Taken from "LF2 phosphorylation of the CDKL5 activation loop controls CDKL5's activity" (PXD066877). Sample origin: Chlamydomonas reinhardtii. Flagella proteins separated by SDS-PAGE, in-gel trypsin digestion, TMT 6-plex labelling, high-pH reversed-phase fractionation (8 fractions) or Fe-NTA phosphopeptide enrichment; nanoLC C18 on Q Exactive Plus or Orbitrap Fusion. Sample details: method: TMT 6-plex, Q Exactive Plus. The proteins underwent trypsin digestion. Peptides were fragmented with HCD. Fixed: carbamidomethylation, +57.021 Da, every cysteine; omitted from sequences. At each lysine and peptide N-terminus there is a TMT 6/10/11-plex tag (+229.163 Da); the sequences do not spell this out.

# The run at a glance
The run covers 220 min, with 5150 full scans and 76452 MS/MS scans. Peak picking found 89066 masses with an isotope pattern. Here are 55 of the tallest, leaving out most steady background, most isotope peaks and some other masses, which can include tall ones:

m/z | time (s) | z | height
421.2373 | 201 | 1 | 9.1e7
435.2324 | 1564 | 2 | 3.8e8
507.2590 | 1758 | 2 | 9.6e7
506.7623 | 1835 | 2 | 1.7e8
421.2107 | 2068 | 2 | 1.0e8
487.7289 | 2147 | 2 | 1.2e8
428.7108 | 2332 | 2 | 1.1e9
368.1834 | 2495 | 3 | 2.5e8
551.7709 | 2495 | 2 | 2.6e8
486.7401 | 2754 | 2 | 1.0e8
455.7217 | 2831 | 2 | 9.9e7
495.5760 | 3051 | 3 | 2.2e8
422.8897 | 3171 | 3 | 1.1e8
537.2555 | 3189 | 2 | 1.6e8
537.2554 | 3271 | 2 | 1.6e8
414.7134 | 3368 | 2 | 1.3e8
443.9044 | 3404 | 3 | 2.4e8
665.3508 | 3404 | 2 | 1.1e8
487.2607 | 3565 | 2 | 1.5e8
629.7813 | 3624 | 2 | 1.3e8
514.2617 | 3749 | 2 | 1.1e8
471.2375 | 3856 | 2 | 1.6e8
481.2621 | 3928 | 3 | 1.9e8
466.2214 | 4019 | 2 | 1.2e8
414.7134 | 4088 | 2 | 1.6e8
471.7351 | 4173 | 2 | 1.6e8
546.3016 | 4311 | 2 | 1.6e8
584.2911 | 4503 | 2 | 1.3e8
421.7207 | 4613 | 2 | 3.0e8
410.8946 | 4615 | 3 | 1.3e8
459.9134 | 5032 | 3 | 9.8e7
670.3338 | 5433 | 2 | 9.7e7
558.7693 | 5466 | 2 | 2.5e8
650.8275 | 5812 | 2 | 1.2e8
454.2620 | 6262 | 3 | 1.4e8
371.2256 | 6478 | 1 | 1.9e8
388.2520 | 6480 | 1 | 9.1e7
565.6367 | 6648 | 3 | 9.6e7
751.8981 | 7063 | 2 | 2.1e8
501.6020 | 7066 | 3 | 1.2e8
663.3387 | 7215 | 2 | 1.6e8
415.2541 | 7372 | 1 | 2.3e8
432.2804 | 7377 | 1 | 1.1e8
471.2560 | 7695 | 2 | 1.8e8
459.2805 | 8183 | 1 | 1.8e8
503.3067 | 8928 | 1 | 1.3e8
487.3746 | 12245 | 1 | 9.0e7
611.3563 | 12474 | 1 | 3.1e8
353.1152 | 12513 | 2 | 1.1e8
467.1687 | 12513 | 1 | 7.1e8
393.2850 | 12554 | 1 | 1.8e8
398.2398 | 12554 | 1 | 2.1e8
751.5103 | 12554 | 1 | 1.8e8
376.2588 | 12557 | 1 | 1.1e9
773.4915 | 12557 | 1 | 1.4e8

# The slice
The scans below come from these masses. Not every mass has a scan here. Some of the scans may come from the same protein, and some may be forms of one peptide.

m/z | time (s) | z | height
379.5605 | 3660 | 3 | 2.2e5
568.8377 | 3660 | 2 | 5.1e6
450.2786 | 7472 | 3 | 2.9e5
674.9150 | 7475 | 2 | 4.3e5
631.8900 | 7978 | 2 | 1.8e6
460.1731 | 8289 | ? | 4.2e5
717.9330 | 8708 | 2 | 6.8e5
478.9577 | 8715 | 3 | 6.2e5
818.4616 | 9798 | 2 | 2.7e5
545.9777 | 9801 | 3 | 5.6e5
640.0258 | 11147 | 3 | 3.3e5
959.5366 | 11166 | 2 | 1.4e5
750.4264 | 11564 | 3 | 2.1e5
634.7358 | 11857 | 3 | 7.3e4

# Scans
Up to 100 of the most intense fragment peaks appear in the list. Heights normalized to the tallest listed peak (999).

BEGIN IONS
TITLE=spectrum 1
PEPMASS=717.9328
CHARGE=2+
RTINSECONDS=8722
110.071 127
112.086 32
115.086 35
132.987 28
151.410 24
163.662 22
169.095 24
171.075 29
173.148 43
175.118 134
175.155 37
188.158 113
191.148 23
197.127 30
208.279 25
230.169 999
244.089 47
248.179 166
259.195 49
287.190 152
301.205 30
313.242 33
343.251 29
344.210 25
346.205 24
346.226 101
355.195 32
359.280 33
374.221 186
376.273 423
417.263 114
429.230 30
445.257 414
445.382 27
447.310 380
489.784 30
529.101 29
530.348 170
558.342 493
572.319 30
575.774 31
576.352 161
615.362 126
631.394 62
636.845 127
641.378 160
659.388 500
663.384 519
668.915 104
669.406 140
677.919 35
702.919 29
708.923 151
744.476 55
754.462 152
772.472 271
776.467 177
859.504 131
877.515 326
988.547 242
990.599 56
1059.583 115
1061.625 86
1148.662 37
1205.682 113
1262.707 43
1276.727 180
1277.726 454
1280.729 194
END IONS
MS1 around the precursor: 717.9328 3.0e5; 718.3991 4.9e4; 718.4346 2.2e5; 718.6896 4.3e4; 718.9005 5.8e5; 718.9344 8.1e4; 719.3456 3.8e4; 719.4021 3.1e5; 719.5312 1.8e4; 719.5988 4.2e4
First choice: GSALTISEAK
P(correct): 99%
Source protein: Uncharacterized protein (CHLRE_09g392867v5, A0A2K3DCH9)
Matched peaks:
ion	m/z
whole tag	230.169
a1	259.195
b1	287.190
a2	346.226
b2	374.221
y1	376.273
a3	417.263
b3	445.257
y2	447.310
a4	530.348
b4	558.342
y3	576.352
a5	631.394
b5-H2O	641.378
b5	659.388
y4	663.384
prec-H2O²⁺	708.923
a6	744.476
b6-H2O	754.462
b6	772.472
y5	776.467
b7	859.504
y6	877.515
b8	988.547
y7	990.599
b9	1059.583
y8	1061.625
y9	1148.662

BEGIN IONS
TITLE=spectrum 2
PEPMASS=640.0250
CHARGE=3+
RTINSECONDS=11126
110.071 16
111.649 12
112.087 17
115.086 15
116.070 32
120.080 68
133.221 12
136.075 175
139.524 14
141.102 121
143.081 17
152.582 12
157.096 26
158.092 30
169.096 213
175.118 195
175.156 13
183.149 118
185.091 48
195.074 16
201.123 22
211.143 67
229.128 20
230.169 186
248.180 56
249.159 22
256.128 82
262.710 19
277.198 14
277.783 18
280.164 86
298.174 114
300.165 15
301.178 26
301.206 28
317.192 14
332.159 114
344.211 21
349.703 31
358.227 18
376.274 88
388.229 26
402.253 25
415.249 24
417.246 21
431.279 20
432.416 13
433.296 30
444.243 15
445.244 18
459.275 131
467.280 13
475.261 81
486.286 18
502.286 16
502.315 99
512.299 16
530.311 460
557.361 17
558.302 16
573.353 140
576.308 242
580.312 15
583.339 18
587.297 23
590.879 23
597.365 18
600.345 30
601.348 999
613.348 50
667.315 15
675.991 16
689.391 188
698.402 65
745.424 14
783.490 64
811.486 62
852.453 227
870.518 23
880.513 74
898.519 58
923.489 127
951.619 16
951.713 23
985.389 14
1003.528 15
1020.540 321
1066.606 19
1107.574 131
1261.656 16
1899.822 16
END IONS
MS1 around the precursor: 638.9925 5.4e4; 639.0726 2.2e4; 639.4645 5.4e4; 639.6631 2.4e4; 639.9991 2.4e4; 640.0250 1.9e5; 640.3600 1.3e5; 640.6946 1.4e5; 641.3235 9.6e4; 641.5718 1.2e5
First choice: AGTAAPISPAYLTSAAAR
P(correct): 99%
Source protein: Uncharacterized protein (CHLRE_09g392867v5, A0A2K3DCH9)
Matched peaks:
ion	m/z
imm. R-NH3	112.087
internal-AA-CO	115.086
imm. Y	136.075
internal-AP-CO	141.102
internal-AA	143.081
internal-SP-CO	157.096
y1-NH3	158.092
internal-AP	169.096
y1	175.118
internal-PI-CO	183.149
internal-SP	185.091
internal-IS	201.123
internal-PI	211.143
y2-NH3	229.128
whole tag	230.169
internal-SPA	256.128
internal-PIS-H2O	280.164
internal-PIS	298.174
y3-NH3	300.165
b1	301.206
y3	317.192
internal-PAY	332.159
b2	358.227
y4	388.229
a3	431.279
internal-PAYL	445.244
b3	459.275
y5	475.261
a4	502.315
b4-H2O	512.299
b4	530.311
y6-H2O	558.302
a5	573.353
y6	576.308
b5-H2O	583.339
b5	601.348
y7	689.391
b6	698.402
a7	783.490
b7	811.486
y8	852.453
a8	870.518
b8-H2O	880.513
b8	898.519
y9	923.489
y10	1020.540
b10	1066.606
y11	1107.574

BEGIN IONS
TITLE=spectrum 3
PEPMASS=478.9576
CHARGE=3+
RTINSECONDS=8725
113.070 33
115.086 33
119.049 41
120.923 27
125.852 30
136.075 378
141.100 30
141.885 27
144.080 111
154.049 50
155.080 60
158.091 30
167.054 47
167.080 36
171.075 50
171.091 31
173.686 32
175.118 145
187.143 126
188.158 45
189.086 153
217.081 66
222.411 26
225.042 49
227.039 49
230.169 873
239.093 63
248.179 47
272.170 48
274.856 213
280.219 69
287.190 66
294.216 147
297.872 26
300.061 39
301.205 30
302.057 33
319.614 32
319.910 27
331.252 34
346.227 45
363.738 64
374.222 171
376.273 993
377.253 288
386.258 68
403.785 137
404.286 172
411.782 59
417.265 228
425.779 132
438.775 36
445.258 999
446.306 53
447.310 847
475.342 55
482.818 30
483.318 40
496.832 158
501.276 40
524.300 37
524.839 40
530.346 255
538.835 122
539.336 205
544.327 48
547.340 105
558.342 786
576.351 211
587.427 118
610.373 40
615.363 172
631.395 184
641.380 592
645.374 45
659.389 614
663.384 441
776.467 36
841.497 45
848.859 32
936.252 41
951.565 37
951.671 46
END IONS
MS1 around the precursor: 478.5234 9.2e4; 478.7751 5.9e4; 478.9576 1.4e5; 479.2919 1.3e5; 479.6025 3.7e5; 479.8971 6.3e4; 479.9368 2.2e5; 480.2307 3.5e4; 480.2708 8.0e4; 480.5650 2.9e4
Same neutral mass as scan 1, in a different charge state and at about the same time. The peaks in common include scan 1's b3, b4, b5, y1, y2, y3, y4 and y5.
First choice: GSALTISEAK
P(correct): 99%
Source protein: Uncharacterized protein (CHLRE_09g392867v5, A0A2K3DCH9)
Matched peaks:
ion	m/z
internal-SE-CO	189.086
internal-SE	217.081
whole tag	230.169
b1	287.190
a2	346.227
b2	374.222
y1	376.273
a3	417.265
b3	445.258
y2	447.310
a4	530.346
b4	558.342
y3	576.351
a5	631.395
b5-H2O	641.380
y4-H2O	645.374
b5	659.389
y4	663.384
y5	776.467
b7-H2O	841.497

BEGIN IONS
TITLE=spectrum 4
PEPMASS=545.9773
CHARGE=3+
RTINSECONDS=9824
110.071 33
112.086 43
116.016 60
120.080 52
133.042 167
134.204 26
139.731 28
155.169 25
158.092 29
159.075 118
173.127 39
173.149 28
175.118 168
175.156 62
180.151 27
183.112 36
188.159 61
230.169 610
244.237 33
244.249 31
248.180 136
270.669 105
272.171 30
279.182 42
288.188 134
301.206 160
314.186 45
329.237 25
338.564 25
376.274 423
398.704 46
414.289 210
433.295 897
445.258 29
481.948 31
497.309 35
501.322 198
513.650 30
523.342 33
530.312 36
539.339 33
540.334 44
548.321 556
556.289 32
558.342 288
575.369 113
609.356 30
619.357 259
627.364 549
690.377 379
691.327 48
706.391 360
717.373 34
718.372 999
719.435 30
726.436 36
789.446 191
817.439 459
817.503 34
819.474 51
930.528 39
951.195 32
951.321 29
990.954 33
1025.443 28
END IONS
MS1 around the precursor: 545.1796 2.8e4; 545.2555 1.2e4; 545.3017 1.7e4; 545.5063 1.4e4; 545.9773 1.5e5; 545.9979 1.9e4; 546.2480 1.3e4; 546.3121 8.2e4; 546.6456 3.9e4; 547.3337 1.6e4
First choice: AISGCVLSADGK
P(correct): 99%
Source protein: Uncharacterized protein (CHLRE_09g392867v5, A0A2K3DCH9)
Matched peaks:
ion	m/z
imm. C(cam)	133.042
internal-SA	159.075
whole tag	230.169
b1	301.206
y1	376.274
b2	414.289
y2	433.295
b3	501.322
y3-H2O	530.312
b4-H2O	540.334
y3	548.321
b4	558.342
y4	619.357
a5	690.377
y5	706.391
b5	718.372
a6	789.446
b6	817.439
y6	819.474
b7	930.528

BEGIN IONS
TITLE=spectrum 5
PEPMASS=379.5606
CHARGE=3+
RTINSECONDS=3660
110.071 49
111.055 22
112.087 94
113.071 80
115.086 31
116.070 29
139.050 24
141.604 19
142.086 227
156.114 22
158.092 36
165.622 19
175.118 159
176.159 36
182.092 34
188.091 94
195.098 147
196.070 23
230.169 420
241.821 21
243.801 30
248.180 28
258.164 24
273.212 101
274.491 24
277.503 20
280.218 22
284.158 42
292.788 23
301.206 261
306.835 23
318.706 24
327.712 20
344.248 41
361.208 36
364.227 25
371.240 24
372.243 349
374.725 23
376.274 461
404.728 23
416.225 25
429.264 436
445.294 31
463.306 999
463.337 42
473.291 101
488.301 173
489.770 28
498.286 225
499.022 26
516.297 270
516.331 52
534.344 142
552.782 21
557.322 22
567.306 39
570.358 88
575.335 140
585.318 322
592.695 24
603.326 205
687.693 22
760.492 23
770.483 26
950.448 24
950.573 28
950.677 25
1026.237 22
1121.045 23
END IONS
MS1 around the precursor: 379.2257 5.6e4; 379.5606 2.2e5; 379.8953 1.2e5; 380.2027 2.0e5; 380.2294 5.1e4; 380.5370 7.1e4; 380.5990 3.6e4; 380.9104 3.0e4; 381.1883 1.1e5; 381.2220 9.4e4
First choice: AAGSSASK
P(correct): 99%
Source protein: Uncharacterized protein (CHLRE_09g392867v5, A0A2K3DCH9)
Matched peaks:
ion	m/z
whole tag	230.169
a1	273.212
b1	301.206
a2	344.248
b2	372.243
y1	376.274
b3	429.264
y2-H2O	445.294
y2	463.306
a4	488.301
b4-H2O	498.286
b4	516.297
y3-H2O	516.331
y3	534.344
a5	575.335
b5-H2O	585.318
b5	603.326

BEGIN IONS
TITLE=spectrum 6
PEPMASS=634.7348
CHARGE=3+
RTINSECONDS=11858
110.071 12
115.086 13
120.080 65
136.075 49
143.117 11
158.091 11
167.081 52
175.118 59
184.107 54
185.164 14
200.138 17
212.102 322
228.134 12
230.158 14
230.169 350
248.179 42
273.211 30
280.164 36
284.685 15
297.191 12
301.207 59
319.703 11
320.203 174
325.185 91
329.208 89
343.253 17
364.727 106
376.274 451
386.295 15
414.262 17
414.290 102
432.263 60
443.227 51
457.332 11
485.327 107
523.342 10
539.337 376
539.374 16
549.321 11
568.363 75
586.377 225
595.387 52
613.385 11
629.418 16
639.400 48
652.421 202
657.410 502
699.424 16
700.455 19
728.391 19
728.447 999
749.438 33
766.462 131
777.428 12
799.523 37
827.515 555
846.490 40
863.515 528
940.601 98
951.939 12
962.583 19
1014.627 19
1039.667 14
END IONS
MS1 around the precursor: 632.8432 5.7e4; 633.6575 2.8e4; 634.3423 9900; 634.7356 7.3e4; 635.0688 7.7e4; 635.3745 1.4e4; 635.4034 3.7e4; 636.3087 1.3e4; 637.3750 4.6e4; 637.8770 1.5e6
First choice: ALATAAVIVPNLYK
P(correct): 99%
Source protein: Uncharacterized protein (CHLRE_09g392867v5, A0A2K3DCH9)
Matched peaks:
ion	m/z
imm. Y	136.075
internal-PN-CO	184.107
internal-NL-CO	200.138
internal-PN	212.102
internal-NL	228.134
whole tag	230.169
a1	273.211
b1	301.207
internal-PNL	325.185
y1	376.274
a2	386.295
b2	414.290
y5²⁺	432.263
a3	457.332
b3	485.327
y2	539.337
b4-H2O	568.363
b4	586.377
a5	629.418
b5-H2O	639.400
y3	652.421
b5	657.410
a6	700.455
b6	728.447
y4-NH3	749.438
y4	766.462
a7	799.523
b7	827.515
y5-NH3	846.490
y5	863.515
b8	940.601
y6	962.583
b9	1039.667

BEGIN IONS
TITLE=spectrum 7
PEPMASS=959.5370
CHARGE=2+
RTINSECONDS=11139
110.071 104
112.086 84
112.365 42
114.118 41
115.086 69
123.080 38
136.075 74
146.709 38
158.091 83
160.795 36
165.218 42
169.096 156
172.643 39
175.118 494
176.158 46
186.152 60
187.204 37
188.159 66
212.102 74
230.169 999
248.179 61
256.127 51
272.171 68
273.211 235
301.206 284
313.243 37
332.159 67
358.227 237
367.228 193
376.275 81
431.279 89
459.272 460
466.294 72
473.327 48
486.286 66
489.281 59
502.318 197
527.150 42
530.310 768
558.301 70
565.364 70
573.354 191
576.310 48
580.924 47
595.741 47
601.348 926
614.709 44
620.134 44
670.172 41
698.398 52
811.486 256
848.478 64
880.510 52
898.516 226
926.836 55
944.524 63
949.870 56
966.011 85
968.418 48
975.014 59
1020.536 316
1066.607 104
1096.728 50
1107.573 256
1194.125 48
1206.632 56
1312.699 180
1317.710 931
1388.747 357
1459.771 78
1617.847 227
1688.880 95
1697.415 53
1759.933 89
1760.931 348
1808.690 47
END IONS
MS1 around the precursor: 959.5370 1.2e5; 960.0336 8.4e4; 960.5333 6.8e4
Same neutral mass as scan 2, at another charge and at about the same time. Shared peaks include that scan's b6, b7, b8, b10, y1, y6, y10 and y11.
First choice: AGTAAPISPAYLTSAAAR
P(correct): 99%
Source protein: Uncharacterized protein (CHLRE_09g392867v5, A0A2K3DCH9)
Matched peaks:
ion	m/z
imm. R-NH3	112.086
imm. Y	136.075
y1-NH3	158.091
internal-AP	169.096
y1	175.118
whole tag	230.169
internal-SPA	256.127
a1	273.211
b1	301.206
internal-PAY	332.159
b2	358.227
a3	431.279
b3	459.272
a4	502.318
b4	530.310
y6-H2O	558.301
a5	573.354
y6	576.310
b5	601.348
b6	698.398
b7	811.486
b8-H2O	880.510
b8	898.516
y10	1020.536
b10	1066.607
y11	1107.573
y13	1317.710
y14	1388.747
y15	1459.771
y17	1617.847

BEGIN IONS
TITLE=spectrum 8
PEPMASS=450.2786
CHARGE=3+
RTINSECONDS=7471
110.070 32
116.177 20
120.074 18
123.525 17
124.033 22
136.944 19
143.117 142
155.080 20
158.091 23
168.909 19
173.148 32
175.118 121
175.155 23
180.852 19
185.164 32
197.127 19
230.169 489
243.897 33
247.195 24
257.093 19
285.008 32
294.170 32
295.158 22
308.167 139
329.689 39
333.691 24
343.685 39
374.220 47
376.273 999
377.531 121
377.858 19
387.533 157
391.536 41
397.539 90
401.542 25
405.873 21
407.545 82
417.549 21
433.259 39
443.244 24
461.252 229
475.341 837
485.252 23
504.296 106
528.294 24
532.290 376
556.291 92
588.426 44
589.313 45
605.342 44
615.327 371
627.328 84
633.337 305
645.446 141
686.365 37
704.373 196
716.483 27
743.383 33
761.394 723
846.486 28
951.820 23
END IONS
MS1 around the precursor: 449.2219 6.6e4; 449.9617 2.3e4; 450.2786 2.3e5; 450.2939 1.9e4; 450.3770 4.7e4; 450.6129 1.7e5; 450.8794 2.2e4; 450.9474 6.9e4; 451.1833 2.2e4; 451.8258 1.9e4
First choice: SGSATAGLVK
P(correct): 99%
Source protein: Uncharacterized protein (CHLRE_09g392867v5, A0A2K3DCH9)
Matched peaks:
ion	m/z
whole tag	230.169
b2	374.220
y1	376.273
a3	433.259
b3-H2O	443.244
b3	461.252
y2	475.341
a4	504.296
b4	532.290
y3	588.426
a5	605.342
b5-H2O	615.327
b5	633.337
y4	645.446
b6-H2O	686.365
b6	704.373
y5	716.483
b7-H2O	743.383
b7	761.394

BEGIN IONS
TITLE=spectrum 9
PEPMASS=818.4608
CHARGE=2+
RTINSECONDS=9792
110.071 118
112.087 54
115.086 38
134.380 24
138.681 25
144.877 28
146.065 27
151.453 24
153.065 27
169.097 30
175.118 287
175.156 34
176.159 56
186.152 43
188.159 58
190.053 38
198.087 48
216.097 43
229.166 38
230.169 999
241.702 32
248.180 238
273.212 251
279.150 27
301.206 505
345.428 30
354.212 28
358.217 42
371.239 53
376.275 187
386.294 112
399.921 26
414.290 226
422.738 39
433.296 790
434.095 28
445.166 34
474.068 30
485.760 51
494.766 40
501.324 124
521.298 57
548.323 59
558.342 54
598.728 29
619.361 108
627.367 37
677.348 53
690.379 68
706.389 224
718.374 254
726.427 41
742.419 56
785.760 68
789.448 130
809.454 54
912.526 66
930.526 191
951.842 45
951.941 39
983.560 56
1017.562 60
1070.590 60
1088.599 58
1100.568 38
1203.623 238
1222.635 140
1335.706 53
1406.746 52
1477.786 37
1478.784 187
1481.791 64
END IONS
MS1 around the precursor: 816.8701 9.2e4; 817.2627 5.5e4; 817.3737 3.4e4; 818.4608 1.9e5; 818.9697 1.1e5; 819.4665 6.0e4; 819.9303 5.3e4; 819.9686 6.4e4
Same neutral mass as scan 4, in a different charge state. Recurring here: that scan's b4, b5, b7, y1, y2, y3, y4 and y5.
First choice: AISGCVLSADGK
P(correct): 99%
Source protein: Uncharacterized protein (CHLRE_09g392867v5, A0A2K3DCH9)
Matched peaks:
ion	m/z
whole tag	230.169
a1	273.212
b1	301.206
y1	376.275
a2	386.294
b2	414.290
y2	433.296
b3	501.324
y3	548.323
b4	558.342
y4	619.361
a5	690.379
y5	706.389
b5	718.374
prec-H2O²⁺	809.454
b7-H2O	912.526
b7	930.526
b8	1017.562
b9-H2O	1070.590
b9	1088.599
b10	1203.623
y10	1222.635
y11	1335.706

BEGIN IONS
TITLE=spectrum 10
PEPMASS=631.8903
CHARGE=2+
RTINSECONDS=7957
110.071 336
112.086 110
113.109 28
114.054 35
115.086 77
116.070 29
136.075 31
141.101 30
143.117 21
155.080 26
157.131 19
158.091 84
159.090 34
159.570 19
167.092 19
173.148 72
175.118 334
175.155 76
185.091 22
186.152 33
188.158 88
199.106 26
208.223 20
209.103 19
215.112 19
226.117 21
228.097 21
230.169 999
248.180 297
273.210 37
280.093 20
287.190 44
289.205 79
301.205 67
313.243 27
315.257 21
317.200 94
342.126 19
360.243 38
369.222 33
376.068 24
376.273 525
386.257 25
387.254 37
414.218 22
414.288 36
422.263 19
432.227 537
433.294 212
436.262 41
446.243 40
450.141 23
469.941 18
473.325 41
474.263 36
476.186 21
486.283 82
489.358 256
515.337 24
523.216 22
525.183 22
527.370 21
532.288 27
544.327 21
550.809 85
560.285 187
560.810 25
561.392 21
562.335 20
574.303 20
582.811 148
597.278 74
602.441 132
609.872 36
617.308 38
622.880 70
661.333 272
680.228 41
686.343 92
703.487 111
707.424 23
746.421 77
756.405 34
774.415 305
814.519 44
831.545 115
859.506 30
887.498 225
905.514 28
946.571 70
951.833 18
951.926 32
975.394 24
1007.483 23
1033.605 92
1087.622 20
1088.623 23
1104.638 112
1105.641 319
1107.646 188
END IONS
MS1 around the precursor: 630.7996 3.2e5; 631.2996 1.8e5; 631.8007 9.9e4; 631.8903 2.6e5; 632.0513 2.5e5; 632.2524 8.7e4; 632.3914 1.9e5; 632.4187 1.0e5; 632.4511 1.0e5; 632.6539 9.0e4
First choice: SDQTLLK
P(correct): 99%
Source protein: Uncharacterized protein (CHLRE_09g392867v5, A0A2K3DCH9)
Matched peaks:
ion	m/z
whole tag	230.169
a1	289.205
b1	317.200
y1	376.273
b2-H2O	414.218
b2	432.227
y2	489.358
a3	532.288
b3	560.285
y3	602.441
prec-H2O²⁺	622.880
b4	661.333
y4	703.487
a5	746.421
b5-H2O	756.405
b5	774.415
y5-NH3	814.519
y5	831.545
a6	859.506
b6	887.498
y6	946.571

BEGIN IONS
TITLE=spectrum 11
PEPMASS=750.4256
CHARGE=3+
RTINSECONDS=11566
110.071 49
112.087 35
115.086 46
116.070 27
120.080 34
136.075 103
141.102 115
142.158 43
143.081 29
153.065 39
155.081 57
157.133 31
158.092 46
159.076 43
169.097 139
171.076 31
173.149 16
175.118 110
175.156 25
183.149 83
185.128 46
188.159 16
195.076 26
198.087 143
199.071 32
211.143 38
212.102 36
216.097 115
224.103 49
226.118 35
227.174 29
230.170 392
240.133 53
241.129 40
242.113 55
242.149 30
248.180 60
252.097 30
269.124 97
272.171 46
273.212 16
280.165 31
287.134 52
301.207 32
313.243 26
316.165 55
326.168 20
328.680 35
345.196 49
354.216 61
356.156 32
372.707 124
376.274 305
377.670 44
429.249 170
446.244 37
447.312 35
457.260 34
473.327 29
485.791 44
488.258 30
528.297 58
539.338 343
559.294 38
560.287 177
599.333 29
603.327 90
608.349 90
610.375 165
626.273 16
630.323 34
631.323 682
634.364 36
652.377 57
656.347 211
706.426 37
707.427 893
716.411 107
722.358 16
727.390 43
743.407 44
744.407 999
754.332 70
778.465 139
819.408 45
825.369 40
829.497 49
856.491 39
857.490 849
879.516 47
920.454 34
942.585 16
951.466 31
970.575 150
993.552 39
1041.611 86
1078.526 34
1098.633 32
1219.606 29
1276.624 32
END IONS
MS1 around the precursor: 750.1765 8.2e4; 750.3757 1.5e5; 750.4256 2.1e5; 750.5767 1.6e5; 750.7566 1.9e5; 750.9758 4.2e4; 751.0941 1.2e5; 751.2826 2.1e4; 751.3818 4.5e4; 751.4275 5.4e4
First choice: DTNALLLAGSANTAPAYK
P(correct): 99%
Source protein: Uncharacterized protein (CHLRE_09g392867v5, A0A2K3DCH9)
Matched peaks:
ion	m/z
imm. Y	136.075
internal-AP-CO	141.102
internal-AL-CO	157.133
internal-SA	159.076
internal-AP	169.097
internal-AL	185.128
internal-TN-H2O	198.087
internal-TN	216.097
internal-LL	227.174
whole tag	230.170
internal-APA	240.133
internal-LAG	242.149
internal-TNA-H2O	269.124
internal-TNA	287.134
b1	345.196
y4²⁺	354.216
y1	376.274
b2	446.244
y2	539.338
b3	560.287
a4	603.327
y3	610.375
b4	631.323
y4	707.427
a5	716.411
b5	744.407
y5	778.465
a6	829.497
b6	857.490
y6	879.516
a7	942.585
b7	970.575
y7	993.552
b8	1041.611
b9	1098.633

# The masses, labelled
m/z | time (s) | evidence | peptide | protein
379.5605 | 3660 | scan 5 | AAGSSASK | Uncharacterized protein (A0A2K3DCH9)
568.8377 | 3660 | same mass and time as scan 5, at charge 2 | AAGSSASK | Uncharacterized protein (A0A2K3DCH9)
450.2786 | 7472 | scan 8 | SGSATAGLVK | Uncharacterized protein (A0A2K3DCH9)
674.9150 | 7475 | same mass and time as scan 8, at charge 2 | SGSATAGLVK | Uncharacterized protein (A0A2K3DCH9)
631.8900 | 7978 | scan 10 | SDQTLLK | Uncharacterized protein (A0A2K3DCH9)
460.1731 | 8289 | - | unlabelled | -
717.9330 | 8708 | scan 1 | GSALTISEAK | Uncharacterized protein (A0A2K3DCH9)
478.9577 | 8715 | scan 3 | GSALTISEAK | Uncharacterized protein (A0A2K3DCH9)
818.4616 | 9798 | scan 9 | AISGCVLSADGK | Uncharacterized protein (A0A2K3DCH9)
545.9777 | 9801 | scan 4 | AISGCVLSADGK | Uncharacterized protein (A0A2K3DCH9)
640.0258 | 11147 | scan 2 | AGTAAPISPAYLTSAAAR | Uncharacterized protein (A0A2K3DCH9)
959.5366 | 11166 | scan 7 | AGTAAPISPAYLTSAAAR | Uncharacterized protein (A0A2K3DCH9)
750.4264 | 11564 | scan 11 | DTNALLLAGSANTAPAYK | Uncharacterized protein (A0A2K3DCH9)
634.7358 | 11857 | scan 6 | ALATAAVIVPNLYK | Uncharacterized protein (A0A2K3DCH9)

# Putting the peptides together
- Scans 1, 2, 3, 4, 5, 6, 7, 8, 9, 10 and 11: 8 peptides of Uncharacterized protein (CHLRE_09g392867v5, A0A2K3DCH9). These scans cover residues 233-240, 345-356, 718-727, 804-810, 1056-1065, 1228-1259 and 1355-1372 of its 4389 residues.